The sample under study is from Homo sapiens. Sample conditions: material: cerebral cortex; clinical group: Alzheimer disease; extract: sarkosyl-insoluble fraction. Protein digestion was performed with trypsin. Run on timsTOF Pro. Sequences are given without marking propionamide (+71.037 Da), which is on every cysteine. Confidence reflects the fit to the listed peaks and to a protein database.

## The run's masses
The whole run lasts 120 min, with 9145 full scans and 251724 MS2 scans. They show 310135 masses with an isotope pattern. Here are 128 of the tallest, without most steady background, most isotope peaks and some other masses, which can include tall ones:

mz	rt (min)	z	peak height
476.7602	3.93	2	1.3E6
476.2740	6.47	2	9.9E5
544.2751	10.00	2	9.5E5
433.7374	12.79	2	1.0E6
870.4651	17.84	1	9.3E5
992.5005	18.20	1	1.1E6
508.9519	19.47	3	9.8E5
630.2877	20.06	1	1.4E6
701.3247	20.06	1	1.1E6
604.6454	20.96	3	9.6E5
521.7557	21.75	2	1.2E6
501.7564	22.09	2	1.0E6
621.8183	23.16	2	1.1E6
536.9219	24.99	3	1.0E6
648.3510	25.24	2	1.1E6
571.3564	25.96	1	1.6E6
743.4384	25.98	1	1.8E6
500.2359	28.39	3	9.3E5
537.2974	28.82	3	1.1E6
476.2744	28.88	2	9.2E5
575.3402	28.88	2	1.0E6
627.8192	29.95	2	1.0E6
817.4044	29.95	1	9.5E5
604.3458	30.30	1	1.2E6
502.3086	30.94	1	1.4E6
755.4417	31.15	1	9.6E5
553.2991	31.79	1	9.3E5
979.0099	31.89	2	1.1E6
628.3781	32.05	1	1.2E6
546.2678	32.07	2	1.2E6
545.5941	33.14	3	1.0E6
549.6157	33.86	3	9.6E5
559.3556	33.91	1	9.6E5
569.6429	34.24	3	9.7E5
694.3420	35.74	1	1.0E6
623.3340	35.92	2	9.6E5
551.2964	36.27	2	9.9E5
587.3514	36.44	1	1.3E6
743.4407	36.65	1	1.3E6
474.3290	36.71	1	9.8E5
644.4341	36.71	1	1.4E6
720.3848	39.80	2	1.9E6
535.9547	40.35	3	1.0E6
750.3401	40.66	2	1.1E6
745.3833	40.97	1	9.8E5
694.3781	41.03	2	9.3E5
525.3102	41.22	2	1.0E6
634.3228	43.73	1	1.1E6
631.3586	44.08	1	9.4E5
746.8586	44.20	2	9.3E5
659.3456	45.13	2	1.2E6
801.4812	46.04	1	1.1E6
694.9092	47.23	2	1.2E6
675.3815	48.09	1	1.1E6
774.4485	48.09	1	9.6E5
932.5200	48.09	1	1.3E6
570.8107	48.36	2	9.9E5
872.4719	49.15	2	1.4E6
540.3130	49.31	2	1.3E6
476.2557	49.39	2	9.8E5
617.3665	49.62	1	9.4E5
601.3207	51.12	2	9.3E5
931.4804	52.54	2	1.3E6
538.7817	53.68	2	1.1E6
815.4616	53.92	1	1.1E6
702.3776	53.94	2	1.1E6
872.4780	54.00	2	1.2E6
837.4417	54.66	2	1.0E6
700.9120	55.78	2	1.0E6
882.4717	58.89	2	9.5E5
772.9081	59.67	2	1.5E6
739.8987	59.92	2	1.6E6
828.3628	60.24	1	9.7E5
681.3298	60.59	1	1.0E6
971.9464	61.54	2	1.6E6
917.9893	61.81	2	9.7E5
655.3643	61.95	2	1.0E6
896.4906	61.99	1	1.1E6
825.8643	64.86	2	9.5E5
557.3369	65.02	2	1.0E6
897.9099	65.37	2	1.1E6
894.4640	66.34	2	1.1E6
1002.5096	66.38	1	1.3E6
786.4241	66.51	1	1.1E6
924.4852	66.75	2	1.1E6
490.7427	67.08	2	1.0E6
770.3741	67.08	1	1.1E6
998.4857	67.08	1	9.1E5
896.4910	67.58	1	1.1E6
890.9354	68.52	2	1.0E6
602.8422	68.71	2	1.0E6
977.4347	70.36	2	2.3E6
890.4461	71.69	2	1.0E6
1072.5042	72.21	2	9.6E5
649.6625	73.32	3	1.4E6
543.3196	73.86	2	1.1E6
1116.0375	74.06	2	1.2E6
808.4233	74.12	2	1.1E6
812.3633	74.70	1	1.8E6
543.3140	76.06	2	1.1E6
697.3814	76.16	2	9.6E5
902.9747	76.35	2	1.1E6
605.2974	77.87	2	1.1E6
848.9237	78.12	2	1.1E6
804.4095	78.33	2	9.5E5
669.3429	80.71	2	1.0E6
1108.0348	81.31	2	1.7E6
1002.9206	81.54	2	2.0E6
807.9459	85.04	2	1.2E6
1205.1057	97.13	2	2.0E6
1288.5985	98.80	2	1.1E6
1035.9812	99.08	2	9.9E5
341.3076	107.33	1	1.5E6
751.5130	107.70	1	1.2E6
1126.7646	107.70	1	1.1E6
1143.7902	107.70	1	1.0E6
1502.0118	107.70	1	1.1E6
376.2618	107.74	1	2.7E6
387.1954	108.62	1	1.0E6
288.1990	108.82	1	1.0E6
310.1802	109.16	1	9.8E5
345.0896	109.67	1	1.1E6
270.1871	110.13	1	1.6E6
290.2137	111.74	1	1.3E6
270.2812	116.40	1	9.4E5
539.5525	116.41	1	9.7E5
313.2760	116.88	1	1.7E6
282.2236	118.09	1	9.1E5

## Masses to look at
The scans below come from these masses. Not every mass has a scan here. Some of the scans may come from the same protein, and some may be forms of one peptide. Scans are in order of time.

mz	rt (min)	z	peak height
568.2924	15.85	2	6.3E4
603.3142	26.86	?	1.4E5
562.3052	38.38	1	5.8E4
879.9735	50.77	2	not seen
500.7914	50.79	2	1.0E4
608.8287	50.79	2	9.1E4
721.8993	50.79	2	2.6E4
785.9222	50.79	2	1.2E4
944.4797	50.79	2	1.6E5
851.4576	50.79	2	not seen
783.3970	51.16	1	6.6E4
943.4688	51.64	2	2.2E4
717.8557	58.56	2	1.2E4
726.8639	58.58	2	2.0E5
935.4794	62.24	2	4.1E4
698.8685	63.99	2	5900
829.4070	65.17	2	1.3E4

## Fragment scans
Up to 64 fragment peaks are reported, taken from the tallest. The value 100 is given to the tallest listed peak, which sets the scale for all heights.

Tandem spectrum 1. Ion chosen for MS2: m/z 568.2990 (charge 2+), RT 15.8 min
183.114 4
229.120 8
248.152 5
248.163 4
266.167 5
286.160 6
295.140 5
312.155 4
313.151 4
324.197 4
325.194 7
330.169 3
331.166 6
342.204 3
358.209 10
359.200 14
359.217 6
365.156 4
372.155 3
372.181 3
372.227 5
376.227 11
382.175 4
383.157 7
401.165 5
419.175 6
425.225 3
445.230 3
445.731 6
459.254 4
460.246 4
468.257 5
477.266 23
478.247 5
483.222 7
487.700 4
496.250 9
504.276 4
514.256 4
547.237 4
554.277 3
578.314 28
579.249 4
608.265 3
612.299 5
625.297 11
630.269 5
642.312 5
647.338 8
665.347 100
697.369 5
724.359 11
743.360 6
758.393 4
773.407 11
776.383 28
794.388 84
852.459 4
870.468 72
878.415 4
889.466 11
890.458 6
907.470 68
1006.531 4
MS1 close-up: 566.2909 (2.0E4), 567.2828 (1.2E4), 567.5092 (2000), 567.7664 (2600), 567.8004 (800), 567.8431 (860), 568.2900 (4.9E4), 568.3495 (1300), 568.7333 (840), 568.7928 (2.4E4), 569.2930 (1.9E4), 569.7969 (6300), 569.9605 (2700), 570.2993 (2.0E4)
Interpretation: EVLESTTQTK
Reliability: very strong
Source protein: Spectrin beta chain, non-erythrocytic 1 (SPTBN1, Q01082)
Annotation:
183.114 4 ?
229.120 8 b2+
248.152 5 ?
248.163 4 y2+
266.167 5 ?
286.160 6 ?
295.140 5 ?
312.155 4 ?
313.151 4 ?
324.197 4 b3-H2O+
325.194 7 ?
330.169 3 ?
331.166 6 ?
342.204 3 b3+
358.209 10 y3-H2O+
359.200 14 y3-NH3+
359.217 6 ?
365.156 4 ?
372.155 3 ?
372.181 3 ?
372.227 5 ?
376.227 11 ?
382.175 4 ?
383.157 7 ?
401.165 5 ?
419.175 6 int. ESTT
425.225 3 ?
445.230 3 y8-H2O++
445.731 6 y8-NH3++
459.254 4 y4-H2O+
460.246 4 y4-NH3+
468.257 5 ?
477.266 23 y4+
478.247 5 ?
483.222 7 ?
487.700 4 ?
496.250 9 ?
504.276 4 ?
514.256 4 ?
547.237 4 ?
554.277 3 ?
578.314 28 y5+
579.249 4 ?
608.265 3 ?
612.299 5 ?
625.297 11 ?
630.269 5 ?
642.312 5 ?
647.338 8 y6-H2O+
665.347 100 y6+
697.369 5 ?
724.359 11 ?
743.360 6 ?
758.393 4 ?
773.407 11 ?
776.383 28 y7-H2O+
794.388 84 y7+
852.459 4 ?
870.468 72 ?
878.415 4 ?
889.466 11 y8-H2O+
890.458 6 y8-NH3+
907.470 68 y8+
1006.531 4 y9+

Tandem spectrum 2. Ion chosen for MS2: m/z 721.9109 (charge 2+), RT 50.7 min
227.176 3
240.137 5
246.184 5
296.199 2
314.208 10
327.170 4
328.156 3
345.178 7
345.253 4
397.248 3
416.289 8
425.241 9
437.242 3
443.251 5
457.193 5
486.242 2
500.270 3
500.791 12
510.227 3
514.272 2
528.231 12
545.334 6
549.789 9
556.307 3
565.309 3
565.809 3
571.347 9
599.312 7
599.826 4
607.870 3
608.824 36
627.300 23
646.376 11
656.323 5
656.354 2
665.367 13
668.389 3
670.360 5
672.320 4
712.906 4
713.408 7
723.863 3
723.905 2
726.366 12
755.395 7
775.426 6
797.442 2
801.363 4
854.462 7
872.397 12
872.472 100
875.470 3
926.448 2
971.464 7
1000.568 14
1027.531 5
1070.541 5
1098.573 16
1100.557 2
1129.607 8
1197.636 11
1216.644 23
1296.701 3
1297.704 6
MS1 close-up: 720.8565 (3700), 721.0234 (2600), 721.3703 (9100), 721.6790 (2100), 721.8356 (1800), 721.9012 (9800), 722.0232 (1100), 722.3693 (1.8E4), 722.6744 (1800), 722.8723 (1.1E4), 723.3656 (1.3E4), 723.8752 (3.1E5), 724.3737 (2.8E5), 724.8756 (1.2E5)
Interpretation: LISEKPETEAVVK
Reliability: very strong
Source protein: Spectrin beta chain, non-erythrocytic 1 (SPTBN1, Q01082)
Annotation:
227.176 3 b2+
240.137 5 ?
246.184 5 y2+
296.199 2 b3-H2O+
314.208 10 b3+
327.170 4 int. SEK-H2O
328.156 3 ?
345.178 7 int. SEK
345.253 4 y3+
397.248 3 ?
416.289 8 y4+
425.241 9 b4-H2O+
437.242 3 ?
443.251 5 b4+
457.193 5 int. PETE
486.242 2 ?
500.270 3 ?
500.791 12 y9++
510.227 3 ?
514.272 2 b9++
528.231 12 int. PETEA
545.334 6 y5+
549.789 9 b10++
556.307 3 y10-H2O++
565.309 3 y10++
565.809 3 y10++ iso1
571.347 9 b5+
599.312 7 ?
599.826 4 y11-H2O++
607.870 3 ?
608.824 36 y11++
627.300 23 int. PETEAV
646.376 11 y6+
656.323 5 ?
656.354 2 y12-H2O++
665.367 13 y12++
668.389 3 b6+
670.360 5 ?
672.320 4 ?
712.906 4 precursor-H2O++
713.408 7 precursor-NH3++
723.863 3 ?
723.905 2 ?
726.366 12 ?
755.395 7 ?
775.426 6 y7+
797.442 2 b7+
801.363 4 ?
854.462 7 y8-H2O+
872.397 12 ?
872.472 100 y8+
875.470 3 ?
926.448 2 ?
971.464 7 ?
1000.568 14 y9+
1027.531 5 b9+
1070.541 5 ?
1098.573 16 b10+
1100.557 2 ?
1129.607 8 y10+
1197.636 11 b11+
1216.644 23 y11+
1296.701 3 b12+
1297.704 6 ?

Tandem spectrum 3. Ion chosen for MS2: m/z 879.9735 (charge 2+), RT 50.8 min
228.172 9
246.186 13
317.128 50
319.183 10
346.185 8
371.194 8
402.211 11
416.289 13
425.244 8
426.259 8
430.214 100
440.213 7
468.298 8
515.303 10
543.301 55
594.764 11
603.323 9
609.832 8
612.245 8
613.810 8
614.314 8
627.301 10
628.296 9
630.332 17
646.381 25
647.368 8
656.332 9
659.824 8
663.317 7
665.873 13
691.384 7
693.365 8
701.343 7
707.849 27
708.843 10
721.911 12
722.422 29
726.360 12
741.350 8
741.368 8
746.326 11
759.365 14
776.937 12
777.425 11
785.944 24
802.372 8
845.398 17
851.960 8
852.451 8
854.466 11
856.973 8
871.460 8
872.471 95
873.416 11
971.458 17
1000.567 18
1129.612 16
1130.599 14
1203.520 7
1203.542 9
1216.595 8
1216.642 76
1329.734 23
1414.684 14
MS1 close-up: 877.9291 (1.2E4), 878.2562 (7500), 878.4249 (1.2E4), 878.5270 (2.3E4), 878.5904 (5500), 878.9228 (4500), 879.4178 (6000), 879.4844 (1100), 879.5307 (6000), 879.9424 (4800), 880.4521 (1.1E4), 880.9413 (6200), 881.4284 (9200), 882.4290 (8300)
Relative to scan 2, this peptide measures about 316.13 Da heavier. The peaks in common include scan 2's y4+, y6+, y8+, y9+, y10+ and y11+. Shifted by that mass, divided by the ion's charge: that scan's b2+ to 543.30 (b5+ here), b3+ to 630.33 (b6+ here), b4+ to 759.37 (b7+ here), b10+ to 1414.68 (b13+ here), b10++ to 707.85 (b13++ here).
Interpretation: GMQLISEKPETEAVVK
Reliability: very strong
Source protein: Spectrin beta chain, non-erythrocytic 1 (SPTBN1, Q01082)
Annotation:
228.172 9 y2-H2O+
246.186 13 ?
317.128 50 b3+
319.183 10 ?
346.185 8 ?
371.194 8 ?
402.211 11 ?
416.289 13 y4+
425.244 8 ?
426.259 8 ?
430.214 100 b4+
440.213 7 ?
468.298 8 ?
515.303 10 a5+
543.301 55 b5+
594.764 11 ?
603.323 9 ?
609.832 8 ?
612.245 8 ?
613.810 8 ?
614.314 8 ?
627.301 10 int. PETEAV
628.296 9 ?
630.332 17 b6+
646.381 25 y6+
647.368 8 ?
656.332 9 ?
659.824 8 ?
663.317 7 b12-H2O++
665.873 13 ?
691.384 7 ?
693.365 8 ?
701.343 7 ?
707.849 27 b13++
708.843 10 ?
721.911 12 y13++
722.422 29 ?
726.360 12 ?
741.350 8 ?
741.368 8 b7-H2O+
746.326 11 ?
759.365 14 b7+
776.937 12 y14-H2O++
777.425 11 y14-NH3++
785.944 24 y14++
802.372 8 ?
845.398 17 ?
851.960 8 ?
852.451 8 ?
854.466 11 y8-H2O+
856.973 8 ?
871.460 8 precursor-NH3++
872.471 95 y8+
873.416 11 ?
971.458 17 ?
1000.567 18 y9+
1129.612 16 y10+
1130.599 14 ?
1203.520 7 ?
1203.542 9 ?
1216.595 8 ?
1216.642 76 y11+
1329.734 23 y12+
1414.684 14 b13+

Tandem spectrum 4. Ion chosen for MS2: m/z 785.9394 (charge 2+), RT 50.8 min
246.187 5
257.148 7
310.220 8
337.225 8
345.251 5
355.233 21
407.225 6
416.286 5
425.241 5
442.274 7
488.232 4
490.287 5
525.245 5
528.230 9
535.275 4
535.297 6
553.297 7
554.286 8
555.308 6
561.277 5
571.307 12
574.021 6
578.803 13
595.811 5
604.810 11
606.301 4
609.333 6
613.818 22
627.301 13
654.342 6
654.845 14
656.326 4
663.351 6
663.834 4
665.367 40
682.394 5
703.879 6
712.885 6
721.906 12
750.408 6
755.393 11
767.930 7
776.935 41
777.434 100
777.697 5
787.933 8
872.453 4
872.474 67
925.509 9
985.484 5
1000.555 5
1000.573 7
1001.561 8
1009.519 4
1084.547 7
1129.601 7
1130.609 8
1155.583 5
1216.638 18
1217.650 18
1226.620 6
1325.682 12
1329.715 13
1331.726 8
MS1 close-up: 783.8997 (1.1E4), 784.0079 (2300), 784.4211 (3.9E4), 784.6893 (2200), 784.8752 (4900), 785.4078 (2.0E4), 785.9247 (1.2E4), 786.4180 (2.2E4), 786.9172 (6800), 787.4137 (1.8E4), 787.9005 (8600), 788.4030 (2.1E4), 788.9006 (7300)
Relative to scan 2, this peptide measures about 128.06 Da heavier. The two peak together, so the shorter may have broken off the longer in the ion source. The peaks in common include that scan's y3+, y4+, y8+, y9+, y10+, y11+ and y12++. Moved by the same mass: scan 2's b2+ to 355.23 (b3+ here), b3+ to 442.27 (b4+ here), b4+ to 571.31 (b5+ here), b7+ to 925.51 (b8+ here), b9+ to 1155.58 (b10+ here).
Interpretation: QLISEKPETEAVVK
Reliability: very strong
Source protein: Spectrin beta chain, non-erythrocytic 1 (SPTBN1, Q01082)
Annotation:
246.187 5 ?
257.148 7 ?
310.220 8 ?
337.225 8 b3-H2O+
345.251 5 y3+
355.233 21 b3+
407.225 6 ?
416.286 5 y4+
425.241 5 b4-NH3+
442.274 7 b4+
488.232 4 ?
490.287 5 ?
525.245 5 ?
528.230 9 int. PETEA
535.275 4 ?
535.297 6 ?
553.297 7 b5-H2O+
554.286 8 b5-NH3+
555.308 6 ?
561.277 5 ?
571.307 12 b5+
574.021 6 ?
578.803 13 ?
595.811 5 ?
604.810 11 b11-H2O++
606.301 4 ?
609.333 6 ?
613.818 22 b11++
627.301 13 int. PETEAV
654.342 6 b12-H2O++
654.845 14 b12-NH3++
656.326 4 ?
663.351 6 b12++
663.834 4 ?
665.367 40 y12++
682.394 5 ?
703.879 6 b13-H2O++
712.885 6 b13++
721.906 12 y13++
750.408 6 ?
755.393 11 ?
767.930 7 ?
776.935 41 precursor-H2O++
777.434 100 precursor-NH3++
777.697 5 ?
787.933 8 ?
872.453 4 ?
872.474 67 y8+
925.509 9 b8+
985.484 5 ?
1000.555 5 ?
1000.573 7 y9+
1001.561 8 ?
1009.519 4 b9-NH3+
1084.547 7 ?
1129.601 7 y10+
1130.609 8 y10+ iso1
1155.583 5 b10+
1216.638 18 y11+
1217.650 18 y11+ iso1
1226.620 6 b11+
1325.682 12 b12+
1329.715 13 y12+
1331.726 8 ?

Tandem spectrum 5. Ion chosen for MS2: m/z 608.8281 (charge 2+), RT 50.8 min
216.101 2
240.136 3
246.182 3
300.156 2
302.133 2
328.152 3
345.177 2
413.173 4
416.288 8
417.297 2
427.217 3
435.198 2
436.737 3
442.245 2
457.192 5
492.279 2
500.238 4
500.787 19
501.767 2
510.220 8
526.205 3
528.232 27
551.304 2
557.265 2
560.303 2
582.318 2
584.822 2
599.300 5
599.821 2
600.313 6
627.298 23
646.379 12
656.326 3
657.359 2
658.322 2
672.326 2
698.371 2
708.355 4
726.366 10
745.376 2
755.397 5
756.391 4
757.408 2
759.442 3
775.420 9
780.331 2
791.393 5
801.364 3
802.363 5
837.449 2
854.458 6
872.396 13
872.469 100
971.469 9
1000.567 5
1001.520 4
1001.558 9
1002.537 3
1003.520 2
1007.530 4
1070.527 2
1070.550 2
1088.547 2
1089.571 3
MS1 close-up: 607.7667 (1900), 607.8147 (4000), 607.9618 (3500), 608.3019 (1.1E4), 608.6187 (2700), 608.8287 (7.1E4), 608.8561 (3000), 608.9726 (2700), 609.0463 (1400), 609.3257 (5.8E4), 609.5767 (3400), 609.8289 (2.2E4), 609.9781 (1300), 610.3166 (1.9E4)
Against scan 2, this peptide measures about 226.17 Da lighter. The two peak together, so the shorter may have broken off the longer in the ion source. Shared peaks include scan 2's y2+, y4+, y6+, y7+, y8+, y9+ and y9++. Shifted by that mass: scan 2's b5+ to 345.18 (b3+ here), b9+ to 801.36 (b7+ here), b10+ to 872.40 (b8+ here), b11+ to 971.47 (b9+ here), b12+ to 1070.53 (b10+ here).
Interpretation: SEKPETEAVVK
Reliability: very strong
Source protein: Spectrin beta chain, non-erythrocytic 1 (SPTBN1, Q01082)
Annotation:
216.101 2 ?
240.136 3 ?
246.182 3 y2+
300.156 2 int. EAV
302.133 2 int. TEA
328.152 3 b3-NH3+
345.177 2 b3+
413.173 4 ?
416.288 8 y4+
417.297 2 ?
427.217 3 ?
435.198 2 ?
436.737 3 y8++
442.245 2 ?
457.192 5 int. PETE
492.279 2 y9-NH3++
500.238 4 ?
500.787 19 y9++
501.767 2 ?
510.220 8 ?
526.205 3 ?
528.232 27 int. PETEA
551.304 2 ?
557.265 2 ?
560.303 2 ?
582.318 2 ?
584.822 2 ?
599.300 5 ?
599.821 2 precursor-H2O++
600.313 6 precursor-NH3++
627.298 23 int. PETEAV
646.379 12 y6+
656.326 3 ?
657.359 2 ?
658.322 2 ?
672.326 2 b6+
698.371 2 ?
708.355 4 ?
726.366 10 ?
745.376 2 ?
755.397 5 ?
756.391 4 ?
757.408 2 y7-H2O+
759.442 3 ?
775.420 9 y7+
780.331 2 ?
791.393 5 ?
801.364 3 b7+
802.363 5 ?
837.449 2 ?
854.458 6 y8-H2O+
872.396 13 b8+
872.469 100 y8+
971.469 9 b9+
1000.567 5 y9+
1001.520 4 ?
1001.558 9 ?
1002.537 3 ?
1003.520 2 ?
1007.530 4 ?
1070.527 2 b10+
1070.550 2 ?
1088.547 2 ?
1089.571 3 ?

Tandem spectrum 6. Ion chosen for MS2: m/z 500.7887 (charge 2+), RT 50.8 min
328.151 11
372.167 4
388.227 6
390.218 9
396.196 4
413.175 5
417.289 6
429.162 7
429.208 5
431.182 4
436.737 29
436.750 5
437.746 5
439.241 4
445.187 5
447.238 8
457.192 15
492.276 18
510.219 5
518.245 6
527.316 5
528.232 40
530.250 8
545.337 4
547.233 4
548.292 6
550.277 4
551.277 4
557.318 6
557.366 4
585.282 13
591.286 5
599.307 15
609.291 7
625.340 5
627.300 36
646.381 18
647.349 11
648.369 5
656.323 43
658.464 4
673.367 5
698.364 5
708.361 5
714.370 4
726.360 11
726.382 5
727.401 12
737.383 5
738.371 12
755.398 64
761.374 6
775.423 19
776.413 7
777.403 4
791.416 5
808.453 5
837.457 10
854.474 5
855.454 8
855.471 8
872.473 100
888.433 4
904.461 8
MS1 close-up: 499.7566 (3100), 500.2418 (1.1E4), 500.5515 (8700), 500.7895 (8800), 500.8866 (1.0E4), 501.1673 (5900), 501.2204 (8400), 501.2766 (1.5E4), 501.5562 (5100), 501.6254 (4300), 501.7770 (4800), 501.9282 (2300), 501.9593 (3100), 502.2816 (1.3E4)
Relative to scan 5, this peptide measures about 216.08 Da lighter. The two peak together, so the shorter may have broken off the longer in the ion source. The peaks in common include scan 5's y6+, y7+, y8+ and y8++. Shifted by that mass: scan 5's b7+ to 585.28 (b5+ here), b8+ to 656.32 (b6+ here), b9+ to 755.40 (b7+ here).
Interpretation: KPETEAVVK
Reliability: very strong
Source protein: Spectrin beta chain, non-erythrocytic 1 (SPTBN1, Q01082)
Annotation:
328.151 11 int. PET
372.167 4 ?
388.227 6 ?
390.218 9 ?
396.196 4 ?
413.175 5 ?
417.289 6 ?
429.162 7 ?
429.208 5 ?
431.182 4 int. ETEA
436.737 29 y8++
436.750 5 ?
437.746 5 ?
439.241 4 ?
445.187 5 ?
447.238 8 ?
457.192 15 int. PETE
492.276 18 precursor-NH3++
510.219 5 ?
518.245 6 ?
527.316 5 y5-H2O+
528.232 40 int. PETEA
530.250 8 ?
545.337 4 y5+
547.233 4 ?
548.292 6 ?
550.277 4 ?
551.277 4 ?
557.318 6 ?
557.366 4 ?
585.282 13 b5+
591.286 5 ?
599.307 15 ?
609.291 7 ?
625.340 5 ?
627.300 36 int. PETEAV
646.381 18 y6+
647.349 11 ?
648.369 5 ?
656.323 43 b6+
658.464 4 ?
673.367 5 ?
698.364 5 ?
708.361 5 ?
714.370 4 ?
726.360 11 ?
726.382 5 ?
727.401 12 a7+
737.383 5 b7-H2O+
738.371 12 b7-NH3+
755.398 64 b7+
761.374 6 ?
775.423 19 y7+
776.413 7 ?
777.403 4 ?
791.416 5 ?
808.453 5 ?
837.457 10 ?
854.474 5 b8+
855.454 8 y8-NH3+
855.471 8 ?
872.473 100 y8+
888.433 4 ?
904.461 8 ?

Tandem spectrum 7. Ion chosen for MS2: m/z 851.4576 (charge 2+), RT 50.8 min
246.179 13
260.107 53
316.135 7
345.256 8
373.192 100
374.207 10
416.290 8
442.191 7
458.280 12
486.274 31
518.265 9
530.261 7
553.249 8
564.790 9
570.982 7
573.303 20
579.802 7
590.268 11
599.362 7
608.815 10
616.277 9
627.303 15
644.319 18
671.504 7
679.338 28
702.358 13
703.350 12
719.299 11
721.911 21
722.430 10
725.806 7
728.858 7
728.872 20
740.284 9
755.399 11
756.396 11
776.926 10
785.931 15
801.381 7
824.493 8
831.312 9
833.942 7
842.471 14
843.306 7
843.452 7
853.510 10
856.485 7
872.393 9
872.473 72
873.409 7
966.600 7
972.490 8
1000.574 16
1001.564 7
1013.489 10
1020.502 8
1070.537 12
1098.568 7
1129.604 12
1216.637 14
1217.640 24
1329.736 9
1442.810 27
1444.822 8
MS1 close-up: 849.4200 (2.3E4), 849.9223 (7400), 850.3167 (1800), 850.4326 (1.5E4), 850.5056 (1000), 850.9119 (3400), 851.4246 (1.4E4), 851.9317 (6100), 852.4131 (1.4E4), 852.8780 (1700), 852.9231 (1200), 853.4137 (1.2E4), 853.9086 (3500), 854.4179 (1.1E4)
Compared with scan 3, this peptide measures about 57.03 Da lighter. Recurring here: that scan's y4+, y8+, y9+, y10+, y11+, y12+, y13++ and y14++. Shifted by that mass, divided by the ion's charge: that scan's b4+ to 373.19 (b3+ here), b5+ to 486.27 (b4+ here), b6+ to 573.30 (b5+ here), b13++ to 679.34 (b12++ here).
Interpretation: MQLISEKPETEAVVK
Reliability: very strong
Source protein: Spectrin beta chain, non-erythrocytic 1 (SPTBN1, Q01082)
Annotation:
246.179 13 y2+
260.107 53 b2+
316.135 7 ?
345.256 8 y3+
373.192 100 b3+
374.207 10 ?
416.290 8 y4+
442.191 7 ?
458.280 12 a4+
486.274 31 b4+
518.265 9 ?
530.261 7 ?
553.249 8 ?
564.790 9 ?
570.982 7 ?
573.303 20 b5+
579.802 7 ?
590.268 11 ?
599.362 7 ?
608.815 10 y11++
616.277 9 ?
627.303 15 int. PETEAV
644.319 18 ?
671.504 7 ?
679.338 28 b12++
702.358 13 b6+
703.350 12 ?
719.299 11 ?
721.911 21 y13++
722.430 10 ?
725.806 7 ?
728.858 7 ?
728.872 20 b13++
740.284 9 ?
755.399 11 ?
756.396 11 ?
776.926 10 y14-H2O++
785.931 15 y14++
801.381 7 ?
824.493 8 ?
831.312 9 ?
833.942 7 ?
842.471 14 ?
843.306 7 ?
843.452 7 ?
853.510 10 ?
856.485 7 ?
872.393 9 ?
872.473 72 y8+
873.409 7 ?
966.600 7 ?
972.490 8 ?
1000.574 16 y9+
1001.564 7 ?
1013.489 10 ?
1020.502 8 ?
1070.537 12 ?
1098.568 7 ?
1129.604 12 y10+
1216.637 14 y11+
1217.640 24 ?
1329.736 9 y12+
1442.810 27 y13+
1444.822 8 ?

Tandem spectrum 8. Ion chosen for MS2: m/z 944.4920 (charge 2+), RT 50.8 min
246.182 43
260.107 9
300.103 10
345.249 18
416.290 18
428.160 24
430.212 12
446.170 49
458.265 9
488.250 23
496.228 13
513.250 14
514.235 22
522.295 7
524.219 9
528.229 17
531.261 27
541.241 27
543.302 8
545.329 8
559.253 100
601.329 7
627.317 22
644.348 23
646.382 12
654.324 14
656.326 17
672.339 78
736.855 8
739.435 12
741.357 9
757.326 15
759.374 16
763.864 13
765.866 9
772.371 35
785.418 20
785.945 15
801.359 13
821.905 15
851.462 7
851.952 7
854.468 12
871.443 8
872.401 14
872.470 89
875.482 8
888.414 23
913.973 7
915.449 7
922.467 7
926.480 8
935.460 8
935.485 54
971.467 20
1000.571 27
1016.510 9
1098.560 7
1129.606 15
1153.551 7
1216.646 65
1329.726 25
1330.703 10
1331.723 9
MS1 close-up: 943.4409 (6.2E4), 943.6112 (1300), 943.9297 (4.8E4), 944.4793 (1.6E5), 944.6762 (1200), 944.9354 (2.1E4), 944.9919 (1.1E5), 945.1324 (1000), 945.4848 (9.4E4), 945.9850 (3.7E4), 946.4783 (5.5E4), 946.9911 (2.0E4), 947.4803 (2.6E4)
Relative to scan 3, the neutral mass is about 129.04 Da heavier. Shared peaks include that scan's y4+, y6+, y8+, y9+, y10+, y11+, y12+ and y14++. Shifted by that mass: scan 3's b3+ to 446.17 (b4+ here), b4+ to 559.25 (b5+ here), b5+ to 672.34 (b6+ here), b6+ to 759.37 (b7+ here), b7+ to 888.41 (b8+ here).
Interpretation: EGMQLISEKPETEAVVK
Reliability: very strong
Source protein: Spectrin beta chain, non-erythrocytic 1 (SPTBN1, Q01082)
Annotation:
246.182 43 y2+
260.107 9 int. MQ
300.103 10 b3-H2O+
345.249 18 y3+
416.290 18 y4+
428.160 24 b4-H2O+
430.212 12 int. GMQL
446.170 49 b4+
458.265 9 int. ISEK
488.250 23 ?
496.228 13 ?
513.250 14 ?
514.235 22 ?
522.295 7 ?
524.219 9 ?
528.229 17 int. PETEA
531.261 27 a5+
541.241 27 b5-H2O+
543.302 8 ?
545.329 8 y5+
559.253 100 b5+
601.329 7 ?
627.317 22 ?
644.348 23 a6+
646.382 12 y6+
654.324 14 b6-H2O+
656.326 17 ?
672.339 78 b6+
736.855 8 b13++
739.435 12 ?
741.357 9 b7-H2O+
757.326 15 ?
759.374 16 b7+
763.864 13 b14-NH3++
765.866 9 ?
772.371 35 b14++
785.418 20 ?
785.945 15 y14++
801.359 13 ?
821.905 15 b15++
851.462 7 y15++
851.952 7 ?
854.468 12 y8-H2O+
871.443 8 b16++
872.401 14 ?
872.470 89 y8+
875.482 8 ?
888.414 23 b8+
913.973 7 ?
915.449 7 ?
922.467 7 ?
926.480 8 ?
935.460 8 ?
935.485 54 precursor-H2O++
971.467 20 ?
1000.571 27 y9+
1016.510 9 b9+
1098.560 7 ?
1129.606 15 y10+
1153.551 7 ?
1216.646 65 y11+
1329.726 25 y12+
1330.703 10 ?
1331.723 9 ?

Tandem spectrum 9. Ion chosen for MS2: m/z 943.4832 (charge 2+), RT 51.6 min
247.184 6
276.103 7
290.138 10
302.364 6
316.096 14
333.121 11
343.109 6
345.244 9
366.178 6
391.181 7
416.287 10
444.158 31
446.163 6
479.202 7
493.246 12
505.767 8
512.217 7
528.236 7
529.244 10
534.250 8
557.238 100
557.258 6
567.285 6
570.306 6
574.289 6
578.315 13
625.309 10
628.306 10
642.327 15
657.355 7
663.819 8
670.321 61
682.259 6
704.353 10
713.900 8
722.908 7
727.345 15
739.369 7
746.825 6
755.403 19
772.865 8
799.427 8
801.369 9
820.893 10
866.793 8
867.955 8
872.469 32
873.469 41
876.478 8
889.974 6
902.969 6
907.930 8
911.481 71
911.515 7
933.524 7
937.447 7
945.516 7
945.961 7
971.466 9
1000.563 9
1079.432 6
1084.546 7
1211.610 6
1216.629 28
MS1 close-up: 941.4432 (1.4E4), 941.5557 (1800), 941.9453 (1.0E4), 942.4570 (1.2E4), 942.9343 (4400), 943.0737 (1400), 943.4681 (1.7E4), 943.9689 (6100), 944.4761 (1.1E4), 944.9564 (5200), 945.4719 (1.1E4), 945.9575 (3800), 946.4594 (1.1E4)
Against scan 8, this peptide measures about 2.02 Da lighter. Shared peaks include that scan's y3+, y4+, y8+, y9+ and y11+. Shifted by that mass, divided by the ion's charge: that scan's b4+ to 444.16, b5+ to 557.24, b6+ to 670.32, b15++ to 820.89.
Interpretation: [Glu->pyro-Glu]-EGM[Oxidation]QLISEKPETEAVVK
Reliability: moderate
Source protein: Spectrin beta chain, non-erythrocytic 1 (SPTBN1, Q01082), if the peptide is right
Annotation:
247.184 6 ?
276.103 7 ?
290.138 10 ?
302.364 6 ?
316.096 14 b3+
333.121 11 int. GM[Oxidation]Q
343.109 6 ?
345.244 9 y3+
366.178 6 ?
391.181 7 ?
416.287 10 y4+
444.158 31 b4+
446.163 6 ?
479.202 7 ?
493.246 12 ?
505.767 8 ?
512.217 7 ?
528.236 7 ?
529.244 10 a5+
534.250 8 ?
557.238 100 b5+
557.258 6 ?
567.285 6 ?
570.306 6 ?
574.289 6 ?
578.315 13 ?
625.309 10 ?
628.306 10 ?
642.327 15 a6+
657.355 7 ?
663.819 8 ?
670.321 61 b6+
682.259 6 ?
704.353 10 ?
713.900 8 ?
722.908 7 ?
727.345 15 ?
739.369 7 ?
746.825 6 ?
755.403 19 ?
772.865 8 ?
799.427 8 ?
801.369 9 ?
820.893 10 b15++
866.793 8 ?
867.955 8 ?
872.469 32 y8+
873.469 41 ?
876.478 8 ?
889.974 6 ?
902.969 6 ?
907.930 8 ?
911.481 71 precursor-CH4SO++
911.515 7 ?
933.524 7 ?
937.447 7 ?
945.516 7 ?
945.961 7 ?
971.466 9 ?
1000.563 9 y9+
1079.432 6 ?
1084.546 7 ?
1211.610 6 ?
1216.629 28 y11+

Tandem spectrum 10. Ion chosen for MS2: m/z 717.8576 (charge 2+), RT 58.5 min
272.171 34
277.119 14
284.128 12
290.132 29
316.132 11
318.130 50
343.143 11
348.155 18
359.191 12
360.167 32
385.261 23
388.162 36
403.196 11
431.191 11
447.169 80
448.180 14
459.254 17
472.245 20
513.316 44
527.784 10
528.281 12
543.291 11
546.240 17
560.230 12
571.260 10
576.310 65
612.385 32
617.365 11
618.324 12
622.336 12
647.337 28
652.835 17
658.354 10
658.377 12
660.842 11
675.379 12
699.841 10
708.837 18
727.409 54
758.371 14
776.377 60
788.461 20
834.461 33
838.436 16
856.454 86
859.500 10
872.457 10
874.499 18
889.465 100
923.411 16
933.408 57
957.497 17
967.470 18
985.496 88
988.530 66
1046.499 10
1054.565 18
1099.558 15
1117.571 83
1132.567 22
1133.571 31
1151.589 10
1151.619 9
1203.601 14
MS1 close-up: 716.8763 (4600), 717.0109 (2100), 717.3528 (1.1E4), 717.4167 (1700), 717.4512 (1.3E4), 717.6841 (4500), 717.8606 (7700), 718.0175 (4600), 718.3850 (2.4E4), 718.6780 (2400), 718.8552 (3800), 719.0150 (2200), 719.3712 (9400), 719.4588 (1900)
Interpretation: MWEVLESTT[Dehydrated]QTK
Reliability: moderate
Runners-up: MWEVLESTTQT[Dehydrated]K [very weak]; MWEVLEST[Dehydrated]TQTK [very weak]; MWEVLES[Dehydrated]TTQTK [very weak]
These differ only in where the modification sits.
Source protein: Spectrin beta chain, non-erythrocytic 1 (SPTBN1, Q01082)
Annotation, assuming the first:
272.171 34 ?
277.119 14 ?
284.128 12 ?
290.132 29 a2+
316.132 11 ?
318.130 50 b2+
343.143 11 ?
348.155 18 ?
359.191 12 y3-NH3+
360.167 32 ?
385.261 23 ?
388.162 36 ?
403.196 11 ?
431.191 11 ?
447.169 80 b3+
448.180 14 ?
459.254 17 y4+
472.245 20 ?
513.316 44 ?
527.784 10 ?
528.281 12 int. WEVL
543.291 11 ?
546.240 17 b4+
560.230 12 ?
571.260 10 ?
576.310 65 ?
612.385 32 ?
617.365 11 ?
618.324 12 ?
622.336 12 ?
647.337 28 y6+
652.835 17 ?
658.354 10 ?
658.377 12 ?
660.842 11 ?
675.379 12 ?
699.841 10 ?
708.837 18 precursor-H2O++
727.409 54 ?
758.371 14 y7-H2O+
776.377 60 y7+
788.461 20 ?
834.461 33 ?
838.436 16 ?
856.454 86 ?
859.500 10 ?
872.457 10 ?
874.499 18 ?
889.465 100 y8+
923.411 16 ?
933.408 57 ?
957.497 17 ?
967.470 18 ?
985.496 88 ?
988.530 66 y9+
1046.499 10 ?
1054.565 18 ?
1099.558 15 y10-H2O+
1117.571 83 y10+
1132.567 22 ?
1133.571 31 ?
1151.589 10 ?
1151.619 9 ?
1203.601 14 ?

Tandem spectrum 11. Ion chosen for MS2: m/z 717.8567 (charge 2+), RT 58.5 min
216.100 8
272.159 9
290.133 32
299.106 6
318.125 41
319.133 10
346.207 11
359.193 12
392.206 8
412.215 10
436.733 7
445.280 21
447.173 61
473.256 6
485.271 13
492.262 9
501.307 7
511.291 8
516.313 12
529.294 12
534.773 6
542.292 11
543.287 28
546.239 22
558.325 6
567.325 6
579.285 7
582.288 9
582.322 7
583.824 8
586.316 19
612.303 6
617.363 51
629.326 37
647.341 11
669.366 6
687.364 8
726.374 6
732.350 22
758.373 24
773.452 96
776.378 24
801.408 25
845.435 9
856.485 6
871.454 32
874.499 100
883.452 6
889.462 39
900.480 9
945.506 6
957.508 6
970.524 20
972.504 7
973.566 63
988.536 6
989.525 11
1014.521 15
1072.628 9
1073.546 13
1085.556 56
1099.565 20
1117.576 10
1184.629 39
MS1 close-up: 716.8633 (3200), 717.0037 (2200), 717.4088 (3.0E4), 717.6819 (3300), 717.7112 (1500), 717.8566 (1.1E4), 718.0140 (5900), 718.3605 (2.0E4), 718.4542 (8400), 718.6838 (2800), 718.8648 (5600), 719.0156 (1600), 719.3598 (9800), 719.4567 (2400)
Interpretation: MWEVLESTT[Dehydrated]QTK
Reliability: very weak
Runners-up: MWEVLEST[Dehydrated]TQTK [very weak]
These differ only in where the modification sits.
Source protein: Spectrin beta chain, non-erythrocytic 1 (SPTBN1, Q01082), if the peptide is right
Annotation, assuming the first:
216.100 8 ?
272.159 9 ?
290.133 32 a2+
299.106 6 ?
318.125 41 b2+
319.133 10 ?
346.207 11 ?
359.193 12 y3-NH3+
392.206 8 ?
412.215 10 ?
436.733 7 ?
445.280 21 ?
447.173 61 b3+
473.256 6 ?
485.271 13 ?
492.262 9 ?
501.307 7 ?
511.291 8 ?
516.313 12 ?
529.294 12 ?
534.773 6 ?
542.292 11 y5-H2O+
543.287 28 y5-NH3+
546.239 22 b4+
558.325 6 ?
567.325 6 ?
579.285 7 ?
582.288 9 ?
582.322 7 ?
583.824 8 ?
586.316 19 ?
612.303 6 ?
617.363 51 ?
629.326 37 y6-H2O+
647.341 11 y6+
669.366 6 ?
687.364 8 ?
726.374 6 ?
732.350 22 ?
758.373 24 y7-H2O+
773.452 96 ?
776.378 24 y7+
801.408 25 ?
845.435 9 ?
856.485 6 ?
871.454 32 y8-H2O+
874.499 100 ?
883.452 6 ?
889.462 39 y8+
900.480 9 ?
945.506 6 ?
957.508 6 ?
970.524 20 y9-H2O+
972.504 7 ?
973.566 63 ?
988.536 6 y9+
989.525 11 ?
1014.521 15 ?
1072.628 9 ?
1073.546 13 ?
1085.556 56 ?
1099.565 20 y10-H2O+
1117.576 10 y10+
1184.629 39 ?

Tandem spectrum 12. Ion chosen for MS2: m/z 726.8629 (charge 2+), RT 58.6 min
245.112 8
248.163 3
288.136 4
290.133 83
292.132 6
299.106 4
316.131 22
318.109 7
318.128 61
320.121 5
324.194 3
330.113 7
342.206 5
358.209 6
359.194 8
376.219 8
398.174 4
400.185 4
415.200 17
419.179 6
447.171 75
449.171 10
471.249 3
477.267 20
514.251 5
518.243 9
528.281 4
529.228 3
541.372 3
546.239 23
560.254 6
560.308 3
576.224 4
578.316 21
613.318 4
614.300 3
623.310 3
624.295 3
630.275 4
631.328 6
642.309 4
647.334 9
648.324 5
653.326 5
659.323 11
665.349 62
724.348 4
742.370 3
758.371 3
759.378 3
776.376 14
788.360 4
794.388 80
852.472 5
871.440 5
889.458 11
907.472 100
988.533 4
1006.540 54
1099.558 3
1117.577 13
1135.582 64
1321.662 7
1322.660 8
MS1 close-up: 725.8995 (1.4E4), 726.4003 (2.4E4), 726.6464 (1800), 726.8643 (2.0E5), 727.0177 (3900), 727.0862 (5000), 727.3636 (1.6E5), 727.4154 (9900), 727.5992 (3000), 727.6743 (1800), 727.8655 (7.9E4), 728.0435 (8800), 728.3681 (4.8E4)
Compared with scan 1, the neutral mass is about 317.13 Da heavier. Shared peaks include that scan's y2+, y4+, y5+, y6+, y7+, y8+ and y9+. Moved by the same mass: that scan's b2+ to 546.24 (b4+ here), b3+ to 659.32 (b5+ here).
Interpretation: MWEVLESTTQTK
Reliability: very strong
Source protein: Spectrin beta chain, non-erythrocytic 1 (SPTBN1, Q01082)
Annotation:
245.112 8 ?
248.163 3 y2+
288.136 4 int. WE-CO
290.133 83 a2+
292.132 6 ?
299.106 4 ?
316.131 22 int. WE
318.109 7 ?
318.128 61 b2+
320.121 5 ?
324.194 3 ?
330.113 7 ?
342.206 5 ?
358.209 6 y3-H2O+
359.194 8 y3-NH3+
376.219 8 y3+
398.174 4 ?
400.185 4 ?
415.200 17 int. WEV
419.179 6 a3+
447.171 75 b3+
449.171 10 ?
471.249 3 int. EVLE
477.267 20 y4+
514.251 5 ?
518.243 9 a4+
528.281 4 int. WEVL
529.228 3 ?
541.372 3 ?
546.239 23 b4+
560.254 6 ?
560.308 3 y5-H2O+
576.224 4 ?
578.316 21 y5+
613.318 4 ?
614.300 3 ?
623.310 3 ?
624.295 3 ?
630.275 4 ?
631.328 6 a5+
642.309 4 ?
647.334 9 y6-H2O+
648.324 5 y6-NH3+
653.326 5 ?
659.323 11 b5+
665.349 62 y6+
724.348 4 ?
742.370 3 ?
758.371 3 ?
759.378 3 ?
776.376 14 y7-H2O+
788.360 4 b6+
794.388 80 y7+
852.472 5 ?
871.440 5 ?
889.458 11 y8-H2O+
907.472 100 y8+
988.533 4 y9-H2O+
1006.540 54 y9+
1099.558 3 ?
1117.577 13 y10-H2O+
1135.582 64 y10+
1321.662 7 y11+
1322.660 8 y11+ iso1

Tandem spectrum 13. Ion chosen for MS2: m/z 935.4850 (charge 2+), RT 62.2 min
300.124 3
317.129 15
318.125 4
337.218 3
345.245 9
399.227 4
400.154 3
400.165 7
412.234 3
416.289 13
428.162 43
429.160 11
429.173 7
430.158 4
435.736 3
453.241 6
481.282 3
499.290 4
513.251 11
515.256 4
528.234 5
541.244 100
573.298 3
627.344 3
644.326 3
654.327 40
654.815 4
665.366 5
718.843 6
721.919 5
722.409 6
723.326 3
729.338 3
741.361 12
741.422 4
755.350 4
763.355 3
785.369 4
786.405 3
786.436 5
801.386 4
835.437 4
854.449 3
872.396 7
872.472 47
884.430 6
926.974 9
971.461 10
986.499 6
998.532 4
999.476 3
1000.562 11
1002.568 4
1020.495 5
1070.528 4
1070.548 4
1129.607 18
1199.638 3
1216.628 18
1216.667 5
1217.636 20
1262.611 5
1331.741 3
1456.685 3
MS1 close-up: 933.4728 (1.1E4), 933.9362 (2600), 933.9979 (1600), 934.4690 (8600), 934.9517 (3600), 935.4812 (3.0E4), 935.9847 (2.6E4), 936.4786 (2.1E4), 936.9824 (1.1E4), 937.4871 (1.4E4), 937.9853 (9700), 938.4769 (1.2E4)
Against scan 8, this peptide measures about 18.01 Da lighter. Shared peaks include scan 8's y3+, y4+, y8+, y9+, y10+ and y11+. Moved by the same mass, divided by the ion's charge: scan 8's b4+ to 428.16, b5+ to 541.24, b6+ to 654.33, b7+ to 741.36, b14++ to 763.36.
Interpretation: [Glu->pyro-Glu]-EGMQLISEKPETEAVVK
Reliability: moderate
Source protein: Spectrin beta chain, non-erythrocytic 1 (SPTBN1, Q01082), if the peptide is right
Annotation:
300.124 3 ?
317.129 15 int. GMQ
318.125 4 ?
337.218 3 ?
345.245 9 y3+
399.227 4 ?
400.154 3 ?
400.165 7 a4+
412.234 3 ?
416.289 13 y4+
428.162 43 b4+
429.160 11 ?
429.173 7 ?
430.158 4 ?
435.736 3 ?
453.241 6 ?
481.282 3 ?
499.290 4 ?
513.251 11 a5+
515.256 4 ?
528.234 5 ?
541.244 100 b5+
573.298 3 ?
627.344 3 ?
644.326 3 ?
654.327 40 b6+
654.815 4 b12-NH3++
665.366 5 y12++
718.843 6 b13-H2O++
721.919 5 y13++
722.409 6 ?
723.326 3 ?
729.338 3 ?
741.361 12 b7+
741.422 4 ?
755.350 4 ?
763.355 3 b14++
785.369 4 ?
786.405 3 ?
786.436 5 ?
801.386 4 ?
835.437 4 ?
854.449 3 y8-H2O+
872.396 7 ?
872.472 47 y8+
884.430 6 ?
926.974 9 precursor-NH3++
971.461 10 ?
986.499 6 ?
998.532 4 ?
999.476 3 ?
1000.562 11 y9+
1002.568 4 ?
1020.495 5 ?
1070.528 4 ?
1070.548 4 ?
1129.607 18 y10+
1199.638 3 y11-NH3+
1216.628 18 y11+
1216.667 5 ?
1217.636 20 y11+ iso1
1262.611 5 ?
1331.741 3 ?
1456.685 3 ?

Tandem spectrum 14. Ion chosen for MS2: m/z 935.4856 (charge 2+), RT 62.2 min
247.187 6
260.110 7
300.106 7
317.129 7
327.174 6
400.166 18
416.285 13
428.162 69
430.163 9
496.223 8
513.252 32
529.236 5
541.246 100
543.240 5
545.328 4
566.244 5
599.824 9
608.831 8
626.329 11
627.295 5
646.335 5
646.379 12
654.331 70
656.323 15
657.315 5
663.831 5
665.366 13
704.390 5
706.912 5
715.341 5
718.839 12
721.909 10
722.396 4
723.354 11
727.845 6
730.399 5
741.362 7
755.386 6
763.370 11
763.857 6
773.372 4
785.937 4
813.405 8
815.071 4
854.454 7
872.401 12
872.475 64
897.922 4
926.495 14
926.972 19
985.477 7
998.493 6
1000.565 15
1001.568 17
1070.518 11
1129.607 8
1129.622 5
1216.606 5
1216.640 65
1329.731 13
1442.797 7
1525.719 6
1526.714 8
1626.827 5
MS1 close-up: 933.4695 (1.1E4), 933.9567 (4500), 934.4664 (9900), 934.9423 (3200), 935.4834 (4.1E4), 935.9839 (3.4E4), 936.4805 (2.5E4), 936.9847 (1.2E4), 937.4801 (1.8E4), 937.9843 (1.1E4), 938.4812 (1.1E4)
Relative to scan 8, this peptide measures about 18.01 Da lighter. Shared peaks include scan 8's y5+, y6+, y8+, y9+, y10+, y11+, y12+ and y14++. Moved by the same mass: that scan's b4+ to 428.16, b5+ to 541.25, b6+ to 654.33, b7+ to 741.36, b9+ to 998.49.
Interpretation: [Glu->pyro-Glu]-EGMQLISEKPETEAVVK
Reliability: moderate
Source protein: Spectrin beta chain, non-erythrocytic 1 (SPTBN1, Q01082), if the peptide is right
Annotation:
247.187 6 ?
260.110 7 ?
300.106 7 b3+
317.129 7 int. GMQ
327.174 6 ?
400.166 18 a4+
416.285 13 y4+
428.162 69 b4+
430.163 9 ?
496.223 8 ?
513.252 32 a5+
529.236 5 ?
541.246 100 b5+
543.240 5 ?
545.328 4 y5+
566.244 5 ?
599.824 9 y11-H2O++
608.831 8 y11++
626.329 11 a6+
627.295 5 int. PETEAV
646.335 5 ?
646.379 12 y6+
654.331 70 b6+
656.323 15 ?
657.315 5 ?
663.831 5 ?
665.366 13 y12++
704.390 5 ?
706.912 5 ?
715.341 5 ?
718.839 12 b13-H2O++
721.909 10 y13++
722.396 4 ?
723.354 11 b7-H2O+
727.845 6 b13++
730.399 5 ?
741.362 7 b7+
755.386 6 ?
763.370 11 b14++
763.857 6 ?
773.372 4 ?
785.937 4 y14++
813.405 8 ?
815.071 4 ?
854.454 7 y8-H2O+
872.401 12 ?
872.475 64 y8+
897.922 4 ?
926.495 14 precursor-H2O++
926.972 19 precursor-NH3++
985.477 7 ?
998.493 6 b9+
1000.565 15 y9+
1001.568 17 y9+ iso1
1070.518 11 ?
1129.607 8 y10+
1129.622 5 ?
1216.606 5 ?
1216.640 65 y11+
1329.731 13 y12+
1442.797 7 y13+
1525.719 6 b14+
1526.714 8 b14+ iso1
1626.827 5 ?

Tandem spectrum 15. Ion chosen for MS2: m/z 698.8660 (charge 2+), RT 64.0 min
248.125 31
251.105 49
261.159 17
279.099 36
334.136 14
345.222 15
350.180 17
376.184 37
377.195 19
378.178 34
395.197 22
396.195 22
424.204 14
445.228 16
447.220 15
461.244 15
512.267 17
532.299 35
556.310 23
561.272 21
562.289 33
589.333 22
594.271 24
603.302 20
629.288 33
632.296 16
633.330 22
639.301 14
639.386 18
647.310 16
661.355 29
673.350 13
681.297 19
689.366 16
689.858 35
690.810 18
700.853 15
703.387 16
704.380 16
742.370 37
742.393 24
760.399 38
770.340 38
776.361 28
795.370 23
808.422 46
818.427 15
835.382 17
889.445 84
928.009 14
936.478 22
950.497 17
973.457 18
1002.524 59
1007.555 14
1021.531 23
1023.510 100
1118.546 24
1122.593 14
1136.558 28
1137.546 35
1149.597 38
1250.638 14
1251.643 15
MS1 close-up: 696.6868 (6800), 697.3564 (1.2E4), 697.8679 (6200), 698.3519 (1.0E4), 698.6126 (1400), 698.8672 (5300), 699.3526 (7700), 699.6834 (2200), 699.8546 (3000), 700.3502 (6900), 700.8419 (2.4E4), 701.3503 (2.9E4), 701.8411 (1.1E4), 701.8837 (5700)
Interpretation: LFDANKAELFTQ
Reliability: very strong
Source protein: Spectrin beta chain, non-erythrocytic 1 (SPTBN1, Q01082)
Annotation:
248.125 31 y2+
251.105 49 ?
261.159 17 b2+
279.099 36 ?
334.136 14 ?
345.222 15 ?
350.180 17 ?
376.184 37 b3+
377.195 19 ?
378.178 34 ?
395.197 22 y3+
396.195 22 ?
424.204 14 ?
445.228 16 b8++
447.220 15 b4+
461.244 15 ?
512.267 17 ?
532.299 35 ?
556.310 23 ?
561.272 21 b5+
562.289 33 ?
589.333 22 ?
594.271 24 ?
603.302 20 ?
629.288 33 ?
632.296 16 ?
633.330 22 ?
639.301 14 ?
639.386 18 ?
647.310 16 ?
661.355 29 ?
673.350 13 ?
681.297 19 ?
689.366 16 b6+
689.858 35 precursor-H2O++
690.810 18 ?
700.853 15 ?
703.387 16 ?
704.380 16 ?
742.370 37 ?
742.393 24 b7-H2O+
760.399 38 b7+
770.340 38 ?
776.361 28 ?
795.370 23 ?
808.422 46 ?
818.427 15 y7-H2O+
835.382 17 ?
889.445 84 b8+
928.009 14 ?
936.478 22 ?
950.497 17 y8+
973.457 18 ?
1002.524 59 b9+
1007.555 14 ?
1021.531 23 y9+
1023.510 100 ?
1118.546 24 y10-H2O+
1122.593 14 ?
1136.558 28 y10+
1137.546 35 ?
1149.597 38 b10+
1250.638 14 b11+
1251.643 15 b11+ iso1

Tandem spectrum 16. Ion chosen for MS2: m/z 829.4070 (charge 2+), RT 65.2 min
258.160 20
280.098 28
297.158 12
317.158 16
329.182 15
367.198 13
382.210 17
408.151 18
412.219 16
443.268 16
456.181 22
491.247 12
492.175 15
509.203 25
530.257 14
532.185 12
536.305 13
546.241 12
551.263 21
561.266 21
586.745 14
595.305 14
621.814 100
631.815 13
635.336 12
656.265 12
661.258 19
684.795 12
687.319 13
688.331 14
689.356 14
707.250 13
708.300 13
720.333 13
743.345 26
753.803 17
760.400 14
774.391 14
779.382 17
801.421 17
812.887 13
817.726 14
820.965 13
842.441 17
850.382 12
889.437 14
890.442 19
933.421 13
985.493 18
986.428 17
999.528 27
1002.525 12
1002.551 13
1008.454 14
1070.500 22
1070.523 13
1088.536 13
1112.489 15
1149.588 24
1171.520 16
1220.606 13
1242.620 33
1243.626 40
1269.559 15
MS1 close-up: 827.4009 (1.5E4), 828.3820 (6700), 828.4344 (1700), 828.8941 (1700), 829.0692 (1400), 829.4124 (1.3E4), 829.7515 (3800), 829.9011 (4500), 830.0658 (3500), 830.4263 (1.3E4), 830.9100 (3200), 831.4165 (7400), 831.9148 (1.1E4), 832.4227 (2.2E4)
Against scan 15, the neutral mass is about 261.08 Da heavier. Shared peaks include that scan's b5+, b6+, b7+, b8+, b9+ and b10+. Shifted by that mass: that scan's y2+ to 509.20 (y4+ here), y3+ to 656.27 (y5+ here).
Interpretation: LFDANKAELFTQSC
Reliability: very strong
Source protein: Spectrin beta chain, non-erythrocytic 1 (SPTBN1, Q01082)
Annotation:
258.160 20 ?
280.098 28 y2+
297.158 12 ?
317.158 16 ?
329.182 15 ?
367.198 13 ?
382.210 17 ?
408.151 18 y3+
412.219 16 ?
443.268 16 ?
456.181 22 ?
491.247 12 ?
492.175 15 y4-NH3+
509.203 25 y4+
530.257 14 ?
532.185 12 ?
536.305 13 ?
546.241 12 ?
551.263 21 ?
561.266 21 b5+
586.745 14 ?
595.305 14 ?
621.814 100 ?
631.815 13 ?
635.336 12 ?
656.265 12 y5+
661.258 19 ?
684.795 12 ?
687.319 13 ?
688.331 14 ?
689.356 14 b6+
707.250 13 ?
708.300 13 ?
720.333 13 ?
743.345 26 ?
753.803 17 ?
760.400 14 b7+
774.391 14 ?
779.382 17 ?
801.421 17 ?
812.887 13 ?
817.726 14 ?
820.965 13 ?
842.441 17 ?
850.382 12 ?
889.437 14 b8+
890.442 19 ?
933.421 13 ?
985.493 18 b9-NH3+
986.428 17 ?
999.528 27 ?
1002.525 12 b9+
1002.551 13 ?
1008.454 14 ?
1070.500 22 ?
1070.523 13 ?
1088.536 13 ?
1112.489 15 ?
1149.588 24 b10+
1171.520 16 ?
1220.606 13 ?
1242.620 33 ?
1243.626 40 ?
1269.559 15 ?

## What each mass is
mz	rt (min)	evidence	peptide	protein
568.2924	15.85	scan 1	EVLESTTQTK	SPTBN1
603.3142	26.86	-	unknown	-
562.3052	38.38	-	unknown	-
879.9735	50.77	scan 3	GMQLISEKPETEAVVK	SPTBN1
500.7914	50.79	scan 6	KPETEAVVK	SPTBN1
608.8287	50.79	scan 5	SEKPETEAVVK	SPTBN1
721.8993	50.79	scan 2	LISEKPETEAVVK	SPTBN1
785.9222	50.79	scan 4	QLISEKPETEAVVK	SPTBN1
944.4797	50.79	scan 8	EGMQLISEKPETEAVVK	SPTBN1
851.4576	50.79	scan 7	MQLISEKPETEAVVK	SPTBN1
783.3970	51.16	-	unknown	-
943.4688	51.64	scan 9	[Glu->pyro-Glu]-EGM[Oxidation]QLISEKPETEAVVK (uncertain)	SPTBN1, if the peptide is right
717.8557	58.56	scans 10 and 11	MWEVLESTT[Dehydrated]QTK (site uncertain)	SPTBN1
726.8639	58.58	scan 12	MWEVLESTTQTK	SPTBN1
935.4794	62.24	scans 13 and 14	[Glu->pyro-Glu]-EGMQLISEKPETEAVVK (uncertain)	SPTBN1, if the peptide is right
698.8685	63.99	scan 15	LFDANKAELFTQ	SPTBN1
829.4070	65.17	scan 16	LFDANKAELFTQSC	SPTBN1

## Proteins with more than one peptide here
- Scans 1, 2, 3, 4, 5, 6, 7, 8, 10, 12, 15 and 16: 11 peptides of Spectrin beta chain, non-erythrocytic 1 (SPTBN1, Q01082). These scans cover residues 1336-1352, 1361-1372 and 1376-1389 of its 2364 residues. Scans 9, 11, 13 and 14 may belong here too.